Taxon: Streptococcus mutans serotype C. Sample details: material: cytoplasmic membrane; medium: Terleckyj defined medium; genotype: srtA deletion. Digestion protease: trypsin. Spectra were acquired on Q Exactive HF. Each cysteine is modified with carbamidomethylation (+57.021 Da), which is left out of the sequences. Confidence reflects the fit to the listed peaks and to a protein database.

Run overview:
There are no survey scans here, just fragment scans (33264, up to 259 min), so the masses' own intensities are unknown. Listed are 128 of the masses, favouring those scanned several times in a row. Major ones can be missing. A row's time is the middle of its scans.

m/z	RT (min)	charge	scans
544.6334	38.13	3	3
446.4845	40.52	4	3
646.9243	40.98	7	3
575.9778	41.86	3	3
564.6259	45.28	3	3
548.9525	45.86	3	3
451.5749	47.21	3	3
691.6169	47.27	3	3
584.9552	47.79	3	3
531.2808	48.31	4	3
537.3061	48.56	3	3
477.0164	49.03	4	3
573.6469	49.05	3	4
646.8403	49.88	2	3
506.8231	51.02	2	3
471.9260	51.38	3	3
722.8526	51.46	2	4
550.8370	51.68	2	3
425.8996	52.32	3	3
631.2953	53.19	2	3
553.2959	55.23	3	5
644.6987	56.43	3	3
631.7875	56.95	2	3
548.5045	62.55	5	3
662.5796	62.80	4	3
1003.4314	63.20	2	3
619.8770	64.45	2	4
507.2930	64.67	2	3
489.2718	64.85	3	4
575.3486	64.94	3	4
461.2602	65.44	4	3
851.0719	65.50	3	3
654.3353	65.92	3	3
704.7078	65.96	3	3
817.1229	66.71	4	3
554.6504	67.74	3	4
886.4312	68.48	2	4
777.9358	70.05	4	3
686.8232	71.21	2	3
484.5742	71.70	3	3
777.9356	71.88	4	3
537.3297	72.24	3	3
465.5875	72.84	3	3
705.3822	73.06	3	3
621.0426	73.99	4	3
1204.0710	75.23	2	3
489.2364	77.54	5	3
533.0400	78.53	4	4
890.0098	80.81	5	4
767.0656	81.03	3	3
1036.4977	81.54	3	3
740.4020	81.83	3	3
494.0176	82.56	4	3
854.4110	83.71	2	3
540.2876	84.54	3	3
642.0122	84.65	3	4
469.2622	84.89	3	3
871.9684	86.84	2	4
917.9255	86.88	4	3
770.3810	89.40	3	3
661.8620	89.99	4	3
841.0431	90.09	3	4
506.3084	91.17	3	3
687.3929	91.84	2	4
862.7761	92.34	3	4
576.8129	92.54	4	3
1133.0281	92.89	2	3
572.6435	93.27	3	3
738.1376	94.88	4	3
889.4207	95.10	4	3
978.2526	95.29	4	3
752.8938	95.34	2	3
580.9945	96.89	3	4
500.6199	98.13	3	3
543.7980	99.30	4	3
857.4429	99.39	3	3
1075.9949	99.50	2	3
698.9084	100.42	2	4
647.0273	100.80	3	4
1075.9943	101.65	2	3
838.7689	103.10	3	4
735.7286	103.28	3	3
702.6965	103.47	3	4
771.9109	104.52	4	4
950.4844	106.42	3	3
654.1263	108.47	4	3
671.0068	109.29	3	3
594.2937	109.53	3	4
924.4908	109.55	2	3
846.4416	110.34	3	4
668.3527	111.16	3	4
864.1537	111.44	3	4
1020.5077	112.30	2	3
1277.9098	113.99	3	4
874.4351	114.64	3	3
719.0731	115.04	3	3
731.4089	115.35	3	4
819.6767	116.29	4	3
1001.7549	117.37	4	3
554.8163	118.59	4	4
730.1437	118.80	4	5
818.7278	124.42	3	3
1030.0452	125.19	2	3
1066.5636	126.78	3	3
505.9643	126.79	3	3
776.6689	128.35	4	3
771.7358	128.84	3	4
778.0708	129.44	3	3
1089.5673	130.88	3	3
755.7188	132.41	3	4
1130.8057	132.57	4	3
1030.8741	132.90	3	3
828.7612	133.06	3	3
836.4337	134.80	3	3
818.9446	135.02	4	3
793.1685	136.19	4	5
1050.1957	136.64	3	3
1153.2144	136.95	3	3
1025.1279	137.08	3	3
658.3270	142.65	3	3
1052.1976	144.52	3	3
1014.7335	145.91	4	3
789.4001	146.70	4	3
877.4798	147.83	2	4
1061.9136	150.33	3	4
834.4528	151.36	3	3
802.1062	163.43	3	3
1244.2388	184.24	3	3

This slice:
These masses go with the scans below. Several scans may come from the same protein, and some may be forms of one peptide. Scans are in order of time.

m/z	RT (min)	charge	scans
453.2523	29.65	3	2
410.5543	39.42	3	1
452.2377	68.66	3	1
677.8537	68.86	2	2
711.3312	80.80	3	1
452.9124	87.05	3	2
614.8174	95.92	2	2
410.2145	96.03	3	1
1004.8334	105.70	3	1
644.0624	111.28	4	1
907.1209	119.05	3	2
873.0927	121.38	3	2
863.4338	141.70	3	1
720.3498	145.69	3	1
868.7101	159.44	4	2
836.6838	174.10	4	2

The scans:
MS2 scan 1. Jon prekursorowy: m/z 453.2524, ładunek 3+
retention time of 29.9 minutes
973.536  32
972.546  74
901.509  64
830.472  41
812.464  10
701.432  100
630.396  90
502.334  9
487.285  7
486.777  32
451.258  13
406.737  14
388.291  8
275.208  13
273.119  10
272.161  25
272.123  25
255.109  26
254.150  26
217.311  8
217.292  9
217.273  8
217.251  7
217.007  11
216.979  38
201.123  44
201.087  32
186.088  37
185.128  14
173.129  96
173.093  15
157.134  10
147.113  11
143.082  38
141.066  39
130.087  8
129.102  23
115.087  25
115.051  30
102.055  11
Assigned peaks:
* 147.11 = y_1
* 275.21 = y_2
* 388.29 = y_3
* 502.33 = y_4
* 630.40 = y_6
* 701.43 = y_7
* 830.47 = y_8
* 901.51 = y_9
* 451.26 = y_9++
* 972.55 = y_10
* 486.78 = y_10++
* 115.05 = b_2
* 186.09 = b_3
* 273.12 = b_4
* 129.10 = y_1-H2O
* 130.09 = y_1-NH3
* 812.46 = y_8-H2O
* 406.74 = y_8-H2O++
* 255.11 = b_4-H2O
* 115.09 = int(AA-CO)
* 143.08 = int(AA)
* 157.13 = int(IA-CO)
* 173.09 = int(AE-CO)
* 173.13 = int(SI-CO)
* 185.13 = int(IA)
* 201.09 = int(AE)
* 201.12 = int(SI)
* 254.15 = int(ASI-H2O)
* 272.12 = int(AAE)
* 272.16 = int(ASI)
* 102.06 = Imm-E
Match: GGASIAAEAGANLKK
Confidence in the match: near certain, 99%
Source protein: NAD-dependent succinate-semialdehyde dehydrogenase (IGS65_007430, A0AAX1K196)

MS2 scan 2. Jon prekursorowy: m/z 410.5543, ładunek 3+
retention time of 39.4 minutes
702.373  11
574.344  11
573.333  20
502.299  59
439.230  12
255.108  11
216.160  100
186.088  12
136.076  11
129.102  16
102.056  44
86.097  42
Compared with scan 1, the neutral mass is about 128.09 Da lighter. The peaks in common include that scan's b_3. Shifted by that mass: that scan's y_6 to 502.30 (y_5 here), y_7 to 573.33 (y_6 here), y_8 to 702.37 (y_7 here).
Assigned peaks:
* 502.30 = y_5
* 573.33 = y_6
* 702.37 = y_7
* 186.09 = b_3
* 129.10 = y_1-H2O
* 255.11 = b_4-H2O
* 439.23 = b_6-H2O
* 86.10 = Imm-L/I
* 102.06 = Imm-E
Match: GGASIAAEAGANLK
Confidence in the match: very likely, 90%
Source protein: NAD-dependent succinate-semialdehyde dehydrogenase (IGS65_007430, A0AAX1K196)

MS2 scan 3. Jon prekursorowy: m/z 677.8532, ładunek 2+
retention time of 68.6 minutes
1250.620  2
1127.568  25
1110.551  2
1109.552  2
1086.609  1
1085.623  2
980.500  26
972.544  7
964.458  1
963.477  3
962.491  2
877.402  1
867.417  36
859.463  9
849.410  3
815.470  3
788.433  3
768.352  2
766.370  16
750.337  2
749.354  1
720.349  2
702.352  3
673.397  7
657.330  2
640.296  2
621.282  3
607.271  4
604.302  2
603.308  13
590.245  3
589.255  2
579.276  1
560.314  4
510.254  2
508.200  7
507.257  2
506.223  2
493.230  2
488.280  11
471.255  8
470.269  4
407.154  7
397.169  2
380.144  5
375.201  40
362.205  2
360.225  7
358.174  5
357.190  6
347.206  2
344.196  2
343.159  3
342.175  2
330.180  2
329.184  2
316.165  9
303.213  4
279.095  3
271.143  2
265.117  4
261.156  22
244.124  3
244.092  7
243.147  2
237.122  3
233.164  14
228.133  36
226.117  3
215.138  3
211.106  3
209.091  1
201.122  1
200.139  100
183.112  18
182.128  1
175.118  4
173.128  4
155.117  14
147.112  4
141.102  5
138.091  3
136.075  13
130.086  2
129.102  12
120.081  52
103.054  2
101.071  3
Assigned peaks:
* 147.11 = y_1
* 261.16 = y_2
* 360.23 = y_3
* 603.31 = y_5
* 766.37 = y_6
* 980.50 = y_8
* 1127.57 = y_9
* 228.13 = b_2
* 375.20 = b_3
* 488.28 = b_4
* 867.42 = b_7
* 129.10 = y_1-H2O
* 130.09 = y_1-NH3
* 243.15 = y_2-H2O
* 470.27 = y_4-H2O
* 962.49 = y_8-H2O
* 963.48 = y_8-NH3
* 1109.55 = y_9-H2O
* 1110.55 = y_9-NH3
* 211.11 = b_2-NH3
* 357.19 = b_3-H2O
* 358.17 = b_3-NH3
* 471.26 = b_4-NH3
* 849.41 = b_7-H2O
* 200.14 = a_2
* 347.21 = a_3
* 215.14 = int(LT)
* 237.12 = int(TY-CO)
* 244.09 = int(DQ)
* 265.12 = int(TY)
* 279.10 = int(YD)
* 342.18 = int(QVN)
* 343.16 = int(DQV)
* 344.20 = int(FLT-H2O)
* 362.21 = int(FLT)
* 380.14 = int(TYD)
* 407.15 = int(YDQ)
* 493.23 = int(LTYD)
* 506.22 = int(YDQV)
* 508.20 = int(TYDQ)
* 101.07 = Imm-Q
* 120.08 = Imm-F
* 136.08 = Imm-Y
Match: NLFLTYDQVNK
Confidence in the match: near certain, 99%
Source protein: NAD-dependent succinate-semialdehyde dehydrogenase (IGS65_007430, A0AAX1K196)
Probably mixed in: LKATNSSLVYDSNNNLIADLGAEKR (4+), giving y_1 175.12, y_2 303.21, y_5 560.31, y_6 673.40, y_8 859.46, y_9 972.54, y_10 1085.62

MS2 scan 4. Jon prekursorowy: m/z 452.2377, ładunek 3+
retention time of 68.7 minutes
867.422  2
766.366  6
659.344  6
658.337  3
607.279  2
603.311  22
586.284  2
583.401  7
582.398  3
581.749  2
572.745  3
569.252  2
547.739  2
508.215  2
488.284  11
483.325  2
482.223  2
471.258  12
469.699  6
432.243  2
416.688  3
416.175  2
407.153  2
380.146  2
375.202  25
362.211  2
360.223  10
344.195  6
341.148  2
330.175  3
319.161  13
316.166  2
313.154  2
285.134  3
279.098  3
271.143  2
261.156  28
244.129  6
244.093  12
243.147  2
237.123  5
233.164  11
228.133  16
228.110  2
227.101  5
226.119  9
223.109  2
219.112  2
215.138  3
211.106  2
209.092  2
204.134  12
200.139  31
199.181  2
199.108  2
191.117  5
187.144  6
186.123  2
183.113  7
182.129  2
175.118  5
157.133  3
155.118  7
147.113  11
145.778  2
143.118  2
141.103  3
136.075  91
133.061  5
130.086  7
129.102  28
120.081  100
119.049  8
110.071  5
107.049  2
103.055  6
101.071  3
The same neutral mass as scan 3, in a different charge state and at about the same time. The peaks in common include scan 3's b_3, b_4, b_7, y_1, y_2, y_3, y_5 and y_6.
Assigned peaks:
* 147.11 = y_1
* 261.16 = y_2
* 360.22 = y_3
* 603.31 = y_5
* 766.37 = y_6
* 228.13 = b_2
* 375.20 = b_3
* 488.28 = b_4
* 867.42 = b_7
* 129.10 = y_1-H2O
* 130.09 = y_1-NH3
* 243.15 = y_2-H2O
* 244.13 = y_2-NH3
* 586.28 = y_5-NH3
* 211.11 = b_2-NH3
* 471.26 = b_4-NH3
* 200.14 = a_2
* 187.14 = int(LT-CO)
* 215.14 = int(LT)
* 244.09 = int(DQ)
* 279.10 = int(YD)
* 380.15 = int(TYD)
* 407.15 = int(YDQ)
* 101.07 = Imm-Q
* 120.08 = Imm-F
* 136.08 = Imm-Y
Match: NLFLTYDQVNK
Confidence in the match: near certain, 99%
Source protein: NAD-dependent succinate-semialdehyde dehydrogenase (IGS65_007430, A0AAX1K196)

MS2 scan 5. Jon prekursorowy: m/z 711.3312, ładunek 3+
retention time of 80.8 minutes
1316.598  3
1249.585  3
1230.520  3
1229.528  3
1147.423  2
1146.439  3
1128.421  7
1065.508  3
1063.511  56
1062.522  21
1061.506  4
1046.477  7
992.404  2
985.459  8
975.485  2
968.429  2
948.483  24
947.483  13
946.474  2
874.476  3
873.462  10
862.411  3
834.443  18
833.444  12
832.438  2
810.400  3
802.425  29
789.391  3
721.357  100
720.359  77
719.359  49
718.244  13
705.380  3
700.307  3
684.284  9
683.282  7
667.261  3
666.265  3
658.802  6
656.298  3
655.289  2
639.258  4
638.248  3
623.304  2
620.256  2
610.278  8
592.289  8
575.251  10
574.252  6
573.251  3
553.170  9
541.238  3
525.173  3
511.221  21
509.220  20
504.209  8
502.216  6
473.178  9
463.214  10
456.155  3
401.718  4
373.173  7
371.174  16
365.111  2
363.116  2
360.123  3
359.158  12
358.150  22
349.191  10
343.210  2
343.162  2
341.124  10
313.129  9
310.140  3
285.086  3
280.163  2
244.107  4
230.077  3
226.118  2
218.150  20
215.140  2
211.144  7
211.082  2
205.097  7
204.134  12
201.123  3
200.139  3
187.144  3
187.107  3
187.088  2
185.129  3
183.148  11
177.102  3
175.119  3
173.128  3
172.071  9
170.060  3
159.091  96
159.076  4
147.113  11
Assigned peaks:
* 147.11 = y_1
* 218.15 = y_2
* 592.29 = y_6
* 705.38 = y_7
* 802.43 = y_8
* 401.72 = y_8++
* 873.46 = y_9
* 244.11 = b_2
* 718.24 = b_6
* 1146.44 = b_10
* 200.14 = y_2-H2O
* 201.12 = y_2-NH3
* 341.12 = b_3-H2O
* 1128.42 = b_10-H2O
* 359.16 = int(SAEA)
* 360.12 = int(DPM(ox))
* 159.09 = Imm-W
Match: WGDPM(ox)DPETTLAPLSSAEAK
Confidence in the match: very likely, 90%
Source protein: NAD-dependent succinate-semialdehyde dehydrogenase (IGS65_007430, A0AAX1K196)
Probably mixed in: NGWDNLPICMAK (2+), giving b_2 172.07, y_3 349.19, b_3 358.15, b_4 473.18, y_4 509.22, b_6 700.31, y_6 719.36, y_7 832.44, y_9 1061.51

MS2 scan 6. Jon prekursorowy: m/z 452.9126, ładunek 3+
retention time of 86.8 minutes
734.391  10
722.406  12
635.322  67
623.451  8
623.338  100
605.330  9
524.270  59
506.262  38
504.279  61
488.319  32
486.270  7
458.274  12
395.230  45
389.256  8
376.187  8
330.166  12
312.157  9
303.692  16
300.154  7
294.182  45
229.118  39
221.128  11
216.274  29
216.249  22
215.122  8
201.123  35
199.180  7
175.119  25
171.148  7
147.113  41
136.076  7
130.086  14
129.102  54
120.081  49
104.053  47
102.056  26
Assigned peaks:
* 147.11 = y_1
* 294.18 = y_2
* 395.23 = y_3
* 524.27 = y_4
* 623.34 = y_5
* 722.41 = y_6
* 389.26 = b_3
* 504.28 = b_4
* 635.32 = b_5
* 734.39 = b_6
* 129.10 = y_1-H2O
* 130.09 = y_1-NH3
* 506.26 = y_4-H2O
* 605.33 = y_5-H2O
* 486.27 = b_4-H2O
* 201.12 = int(LD-CO)
* 229.12 = int(LD)
* 312.16 = int(VET-H2O)
* 330.17 = int(VET)
* 376.19 = int(FLD)
* 102.06 = Imm-E
* 104.05 = Imm-M
* 120.08 = Imm-F
Match: KFLDMVVETFK
Confidence in the match: near certain, 99%
Source protein: NAD-dependent succinate-semialdehyde dehydrogenase (IGS65_007430, A0AAX1K196)

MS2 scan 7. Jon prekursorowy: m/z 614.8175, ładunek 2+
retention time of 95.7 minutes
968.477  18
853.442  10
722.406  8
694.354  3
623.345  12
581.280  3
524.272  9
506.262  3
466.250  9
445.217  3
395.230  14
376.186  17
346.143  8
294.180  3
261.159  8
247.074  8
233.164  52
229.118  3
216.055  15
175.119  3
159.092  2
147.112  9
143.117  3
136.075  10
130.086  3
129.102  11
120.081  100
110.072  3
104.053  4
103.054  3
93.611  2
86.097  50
Compared with scan 6, this peptide measures about 128.10 Da lighter. The peaks in common include scan 6's y_1, y_2, y_3, y_4, y_5 and y_6. Moved by the same mass: that scan's b_3 to 261.16 (b_2 here), b_4 to 376.19 (b_3 here).
Assigned peaks:
* 147.11 = y_1
* 294.18 = y_2
* 395.23 = y_3
* 524.27 = y_4
* 623.35 = y_5
* 722.41 = y_6
* 853.44 = y_7
* 968.48 = y_8
* 261.16 = b_2
* 376.19 = b_3
* 129.10 = y_1-H2O
* 130.09 = y_1-NH3
* 506.26 = y_4-H2O
* 233.16 = a_2
* 229.12 = int(LD)
* 247.07 = int(DM)
* 346.14 = int(DMV)
* 86.10 = Imm-L/I
* 104.05 = Imm-M
* 120.08 = Imm-F
Match: FLDMVVETFK
Confidence in the match: near certain, 99%
Source protein: NAD-dependent succinate-semialdehyde dehydrogenase (IGS65_007430, A0AAX1K196)

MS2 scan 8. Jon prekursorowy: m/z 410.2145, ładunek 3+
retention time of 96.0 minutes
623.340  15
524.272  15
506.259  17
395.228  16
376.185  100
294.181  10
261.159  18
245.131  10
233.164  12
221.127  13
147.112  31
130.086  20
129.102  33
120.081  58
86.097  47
The same neutral mass as scan 7, in a different charge state and at about the same time. The peaks in common include that scan's b_2, b_3, y_1, y_2, y_3, y_4 and y_5.
Assigned peaks:
* 147.11 = y_1
* 294.18 = y_2
* 395.23 = y_3
* 524.27 = y_4
* 623.34 = y_5
* 261.16 = b_2
* 376.19 = b_3
* 129.10 = y_1-H2O
* 130.09 = y_1-NH3
* 506.26 = y_4-H2O
* 233.16 = a_2
* 86.10 = Imm-L/I
* 120.08 = Imm-F
Match: FLDMVVETFK
Confidence in the match: near certain, 99%
Source protein: NAD-dependent succinate-semialdehyde dehydrogenase (IGS65_007430, A0AAX1K196)

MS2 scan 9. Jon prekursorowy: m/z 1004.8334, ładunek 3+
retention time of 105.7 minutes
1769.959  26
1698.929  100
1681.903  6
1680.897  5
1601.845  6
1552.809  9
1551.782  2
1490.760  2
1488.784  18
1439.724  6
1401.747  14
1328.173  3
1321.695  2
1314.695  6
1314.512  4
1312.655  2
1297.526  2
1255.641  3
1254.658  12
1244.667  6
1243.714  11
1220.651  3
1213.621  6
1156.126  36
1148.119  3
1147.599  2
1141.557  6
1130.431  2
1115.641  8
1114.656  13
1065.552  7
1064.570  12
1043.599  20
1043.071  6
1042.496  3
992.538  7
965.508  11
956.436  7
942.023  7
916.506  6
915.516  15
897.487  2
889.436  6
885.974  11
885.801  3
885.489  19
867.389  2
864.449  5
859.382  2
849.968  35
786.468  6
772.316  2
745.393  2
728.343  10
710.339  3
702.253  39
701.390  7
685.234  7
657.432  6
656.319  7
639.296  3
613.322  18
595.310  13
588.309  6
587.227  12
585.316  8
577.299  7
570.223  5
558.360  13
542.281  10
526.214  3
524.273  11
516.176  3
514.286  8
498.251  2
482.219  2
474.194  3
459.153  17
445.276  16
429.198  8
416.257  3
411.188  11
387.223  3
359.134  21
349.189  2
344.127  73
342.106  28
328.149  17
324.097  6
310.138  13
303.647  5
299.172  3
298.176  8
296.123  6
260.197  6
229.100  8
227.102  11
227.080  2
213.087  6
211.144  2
Assigned peaks:
* 260.20 = y_2
* 445.28 = y_4
* 558.36 = y_5
* 657.43 = y_6
* 786.47 = y_7
* 915.52 = y_8
* 1043.60 = y_9
* 1114.66 = y_10
* 1243.71 = y_11
* 1401.75 = y_13
* 701.39 = y_13++
* 1488.78 = y_14
* 1601.85 = y_15
* 1698.93 = y_16
* 849.97 = y_16++
* 1769.96 = y_17
* 885.49 = y_17++
* 942.02 = y_18++
* 992.54 = y_19++
* 1043.07 = y_20++
* 1156.13 = y_22++
* 1213.62 = y_23++
* 359.13 = b_3
* 587.23 = b_5
* 702.25 = b_6
* 1130.43 = b_10
* 897.49 = y_8-H2O
* 1680.90 = y_16-H2O
* 1681.90 = y_16-NH3
* 1147.60 = y_22-NH3++
* 211.14 = int(PL)
* 213.09 = int(DP)
* 227.10 = int(PE)
* 229.10 = int(PM)
* 298.18 = int(PLS)
* 299.17 = int(LGQ)
* 310.14 = int(PET-H2O)
* 328.15 = int(PET)
* 344.13 = int(DPM)
* 387.22 = int(TTLA)
* 429.20 = int(PETT)
* 459.15 = int(DPMD)
* 542.28 = int(PETTL)
* 570.22 = int(PMDPE)
* 613.32 = int(PETTLA)
Match: WGDPMDPETTLAPLSSAEAKEEVLGQIK
Confidence in the match: near certain, 99%
Source protein: NAD-dependent succinate-semialdehyde dehydrogenase (IGS65_007430, A0AAX1K196)

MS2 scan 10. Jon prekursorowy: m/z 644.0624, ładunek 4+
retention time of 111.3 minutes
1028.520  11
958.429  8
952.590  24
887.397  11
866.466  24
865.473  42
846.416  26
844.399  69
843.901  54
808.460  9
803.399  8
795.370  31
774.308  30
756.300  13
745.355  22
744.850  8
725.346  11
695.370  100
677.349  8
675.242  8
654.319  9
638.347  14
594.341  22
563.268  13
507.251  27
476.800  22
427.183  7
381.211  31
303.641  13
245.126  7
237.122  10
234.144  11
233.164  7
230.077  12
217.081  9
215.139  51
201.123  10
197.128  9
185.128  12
Assigned peaks:
* 234.14 = y_2
* 381.21 = y_3
* 638.35 = y_6
* 695.37 = y_7
* 808.46 = y_8
* 865.47 = y_9
* 774.31 = b_7
* 887.40 = b_8
* 958.43 = b_9
* 677.35 = y_7-H2O
* 427.18 = b_4-H2O
* 756.30 = b_7-H2O
Match: VDTEEEAIALANDSSYGLGGTVFSK
Confidence in the match: very likely, 90%
Source protein: NAD-dependent succinate-semialdehyde dehydrogenase (IGS65_007430, A0AAX1K196)

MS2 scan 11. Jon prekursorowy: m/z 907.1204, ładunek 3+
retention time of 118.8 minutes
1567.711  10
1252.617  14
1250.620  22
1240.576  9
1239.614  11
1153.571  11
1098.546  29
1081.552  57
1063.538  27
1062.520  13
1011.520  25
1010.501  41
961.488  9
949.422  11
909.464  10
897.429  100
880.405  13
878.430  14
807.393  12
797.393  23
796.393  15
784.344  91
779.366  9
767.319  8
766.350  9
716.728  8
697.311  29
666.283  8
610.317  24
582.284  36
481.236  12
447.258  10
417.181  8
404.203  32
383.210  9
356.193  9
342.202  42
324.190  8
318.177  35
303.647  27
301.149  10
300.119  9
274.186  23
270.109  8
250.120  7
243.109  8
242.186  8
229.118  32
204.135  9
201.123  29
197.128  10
Assigned peaks: none
Match: unknown

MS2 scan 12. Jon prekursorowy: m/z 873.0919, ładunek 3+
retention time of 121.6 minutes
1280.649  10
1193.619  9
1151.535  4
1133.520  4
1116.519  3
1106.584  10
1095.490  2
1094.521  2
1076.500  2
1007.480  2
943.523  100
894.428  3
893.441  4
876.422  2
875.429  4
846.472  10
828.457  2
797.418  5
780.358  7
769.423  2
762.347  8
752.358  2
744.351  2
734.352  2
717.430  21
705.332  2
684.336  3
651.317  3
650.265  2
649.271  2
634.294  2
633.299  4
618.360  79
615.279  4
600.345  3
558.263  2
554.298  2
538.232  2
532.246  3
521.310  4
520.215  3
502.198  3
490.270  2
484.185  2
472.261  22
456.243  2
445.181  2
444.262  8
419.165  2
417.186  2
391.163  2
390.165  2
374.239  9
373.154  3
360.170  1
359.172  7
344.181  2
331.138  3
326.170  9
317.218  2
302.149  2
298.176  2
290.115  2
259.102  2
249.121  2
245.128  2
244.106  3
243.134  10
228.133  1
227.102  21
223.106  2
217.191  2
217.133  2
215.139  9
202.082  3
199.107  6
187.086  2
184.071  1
Assigned peaks:
* 317.22 = y_3
* 374.24 = y_4
* 521.31 = y_5
* 618.36 = y_6
* 717.43 = y_7
* 846.47 = y_8
* 943.52 = y_9
* 472.26 = y_9++
* 1106.58 = y_10
* 1193.62 = y_11
* 1280.65 = y_12
* 243.13 = b_2
* 344.18 = b_3
* 532.25 = b_5
* 780.36 = b_7
* 893.44 = b_8
* 1007.48 = b_9
* 1094.52 = b_10
* 1151.54 = b_11
* 828.46 = y_8-H2O
* 326.17 = b_3-H2O
* 615.28 = b_6-H2O
* 762.35 = b_7-H2O
* 875.43 = b_8-H2O
* 1076.50 = b_10-H2O
* 1133.52 = b_11-H2O
* 215.14 = a_2
* 752.36 = a_7
* 184.07 = int(NS-H2O)
* 199.11 = int(PE-CO)
* 202.08 = int(NS)
* 217.13 = int(PF-CO)
* 227.10 = int(PE)
* 228.13 = int(IN)
* 244.11 = int(GW)
* 245.13 = int(PF)
* 249.12 = int(TF)
* 259.10 = int(NSG)
* 290.12 = int(TGM)
* 302.15 = int(PFG)
* 331.14 = int(SGW)
* 359.17 = int(PFGG)
* 390.17 = int(YPE)
* 391.16 = int(TGMT)
* 445.18 = int(NSGW)
Match: IETGMTFINSGWSSYPEVPFGGIK
Confidence in the match: near certain, 99%
Source protein: NAD-dependent succinate-semialdehyde dehydrogenase (IGS65_007430, A0AAX1K196)

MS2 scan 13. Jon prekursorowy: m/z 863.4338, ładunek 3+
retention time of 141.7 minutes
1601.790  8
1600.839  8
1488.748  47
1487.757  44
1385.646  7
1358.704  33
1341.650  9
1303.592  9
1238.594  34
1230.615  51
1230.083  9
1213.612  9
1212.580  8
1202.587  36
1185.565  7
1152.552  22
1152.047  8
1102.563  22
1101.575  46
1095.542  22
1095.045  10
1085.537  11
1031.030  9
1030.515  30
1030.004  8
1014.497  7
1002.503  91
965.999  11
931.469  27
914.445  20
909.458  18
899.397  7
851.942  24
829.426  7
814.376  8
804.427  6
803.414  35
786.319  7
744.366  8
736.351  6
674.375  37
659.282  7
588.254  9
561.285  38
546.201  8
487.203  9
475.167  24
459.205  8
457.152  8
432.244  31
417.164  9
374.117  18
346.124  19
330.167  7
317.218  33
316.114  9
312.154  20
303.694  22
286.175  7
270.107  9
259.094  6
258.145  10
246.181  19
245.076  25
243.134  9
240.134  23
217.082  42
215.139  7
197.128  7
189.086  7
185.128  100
Assigned peaks:
* 1230.62 = y_20++
* 829.43 = b_8-NH3
* 1601.79 = b_14-NH3
Match: QAVGVLFMVEPWNFPFYQIM(ox)R
Confidence in the match: long shot, 30%
Could also be: ATDTGDRTTRTSGVAVIEGNNPSLR (long shot, 20%); QAVGVLFM(ox)VEPWNFPFYQIMR (long shot, 10%)
Source protein: NAD-dependent succinate-semialdehyde dehydrogenase (IGS65_007430, A0AAX1K196), if the peptide is right

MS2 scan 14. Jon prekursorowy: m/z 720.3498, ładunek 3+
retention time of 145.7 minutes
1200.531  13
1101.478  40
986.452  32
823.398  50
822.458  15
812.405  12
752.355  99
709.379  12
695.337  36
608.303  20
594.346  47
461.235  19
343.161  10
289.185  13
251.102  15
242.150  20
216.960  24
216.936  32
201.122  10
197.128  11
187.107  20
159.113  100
Assigned peaks: none
Match: no reliable match

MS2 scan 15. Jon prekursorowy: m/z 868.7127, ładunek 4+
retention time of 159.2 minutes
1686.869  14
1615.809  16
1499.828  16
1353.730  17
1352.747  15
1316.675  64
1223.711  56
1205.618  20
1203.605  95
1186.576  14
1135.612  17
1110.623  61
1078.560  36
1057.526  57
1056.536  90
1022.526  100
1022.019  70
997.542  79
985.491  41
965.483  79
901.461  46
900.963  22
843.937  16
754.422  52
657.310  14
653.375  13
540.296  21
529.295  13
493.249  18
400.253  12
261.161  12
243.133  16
Assigned peaks:
* 540.30 = y_4
* 653.38 = y_5
* 754.42 = y_6
* 997.54 = y_8
* 1110.62 = y_9
* 1223.71 = y_10
* 1352.75 = y_11
* 1499.83 = y_12
* 900.96 = y_15++
* 965.48 = y_16++
* 1022.02 = y_17++
* 1078.56 = y_18++
* 400.25 = b_4
* 529.30 = b_5
* 985.49 = b_10
* 493.25 = b_10++
* 1056.54 = b_11
* 1203.61 = b_12
* 1316.68 = b_13
* 1186.58 = b_12-NH3
* 243.13 = int(LE)
* 261.16 = int(FL)
* 901.46 = y_15++ M+1
* 1022.53 = y_17++ M+1
Match: KSALELGGNDAFLILEDADFELLKDTIFFAR
Confidence in the match: very likely, 90%
Source protein: NAD-dependent succinate-semialdehyde dehydrogenase (IGS65_007430, A0AAX1K196)

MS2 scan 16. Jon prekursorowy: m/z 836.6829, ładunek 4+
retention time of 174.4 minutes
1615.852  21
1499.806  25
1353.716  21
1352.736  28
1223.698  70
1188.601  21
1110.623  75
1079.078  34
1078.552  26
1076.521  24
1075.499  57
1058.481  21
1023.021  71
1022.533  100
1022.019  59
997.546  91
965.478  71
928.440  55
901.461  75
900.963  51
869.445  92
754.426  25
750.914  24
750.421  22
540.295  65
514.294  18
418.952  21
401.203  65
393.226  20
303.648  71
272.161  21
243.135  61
Against scan 15, this peptide measures about 128.12 Da lighter. Shared peaks include scan 15's y_9, y_10, y_11, y_12, y_15++, y_16++, y_17++ and y_18++. Moved by the same mass: that scan's b_12 to 1075.50 (b_11 here).
Assigned peaks:
* 393.23 = y_3
* 540.30 = y_4
* 754.43 = y_6
* 869.45 = y_7
* 997.55 = y_8
* 1110.62 = y_9
* 1223.70 = y_10
* 1352.74 = y_11
* 1499.81 = y_12
* 750.42 = y_12++
* 900.96 = y_15++
* 965.48 = y_16++
* 1022.02 = y_17++
* 1078.55 = y_18++
* 272.16 = b_3
* 401.20 = b_4
* 514.29 = b_5
* 928.44 = b_10
* 1075.50 = b_11
* 1188.60 = b_12
* 1058.48 = b_11-NH3
* 243.14 = int(LE)
* 901.46 = y_15++ M+1
Match: SALELGGNDAFLILEDADFELLKDTIFFAR
Confidence in the match: near certain, 99%
Source protein: NAD-dependent succinate-semialdehyde dehydrogenase (IGS65_007430, A0AAX1K196)

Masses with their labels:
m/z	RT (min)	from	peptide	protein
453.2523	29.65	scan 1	GGASIAAEAGANLKK	NAD-dependent succinate-semialdehyde dehydrogenase (A0AAX1K196)
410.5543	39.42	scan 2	GGASIAAEAGANLK	NAD-dependent succinate-semialdehyde dehydrogenase (A0AAX1K196)
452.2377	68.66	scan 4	NLFLTYDQVNK	NAD-dependent succinate-semialdehyde dehydrogenase (A0AAX1K196)
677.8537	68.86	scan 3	NLFLTYDQVNK	NAD-dependent succinate-semialdehyde dehydrogenase (A0AAX1K196)
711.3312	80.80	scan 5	WGDPM(ox)DPETTLAPLSSAEAK	NAD-dependent succinate-semialdehyde dehydrogenase (A0AAX1K196)
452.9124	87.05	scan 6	KFLDMVVETFK	NAD-dependent succinate-semialdehyde dehydrogenase (A0AAX1K196)
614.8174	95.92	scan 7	FLDMVVETFK	NAD-dependent succinate-semialdehyde dehydrogenase (A0AAX1K196)
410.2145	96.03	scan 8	FLDMVVETFK	NAD-dependent succinate-semialdehyde dehydrogenase (A0AAX1K196)
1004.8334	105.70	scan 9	WGDPMDPETTLAPLSSAEAKEEVLGQIK	NAD-dependent succinate-semialdehyde dehydrogenase (A0AAX1K196)
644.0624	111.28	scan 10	VDTEEEAIALANDSSYGLGGTVFSK	NAD-dependent succinate-semialdehyde dehydrogenase (A0AAX1K196)
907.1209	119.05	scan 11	not assigned	-
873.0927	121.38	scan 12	IETGMTFINSGWSSYPEVPFGGIK	NAD-dependent succinate-semialdehyde dehydrogenase (A0AAX1K196)
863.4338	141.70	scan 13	QAVGVLFMVEPWNFPFYQIM(ox)R (only a guess)	NAD-dependent succinate-semialdehyde dehydrogenase (A0AAX1K196), if the peptide is right
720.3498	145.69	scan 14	not assigned	-
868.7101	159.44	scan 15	KSALELGGNDAFLILEDADFELLKDTIFFAR	NAD-dependent succinate-semialdehyde dehydrogenase (A0AAX1K196)
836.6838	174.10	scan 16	SALELGGNDAFLILEDADFELLKDTIFFAR	NAD-dependent succinate-semialdehyde dehydrogenase (A0AAX1K196)

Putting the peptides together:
- Scans 1, 2, 3, 4, 5, 6, 7, 8, 9, 10, 12, 15 and 16: 11 peptides of NAD-dependent succinate-semialdehyde dehydrogenase (IGS65_007430, A0AAX1K196). These scans cover residues 183-193, 211-255, 279-289, 293-320, 372-396 and 408-431 of its 458 residues. Scan 13 may belong here too.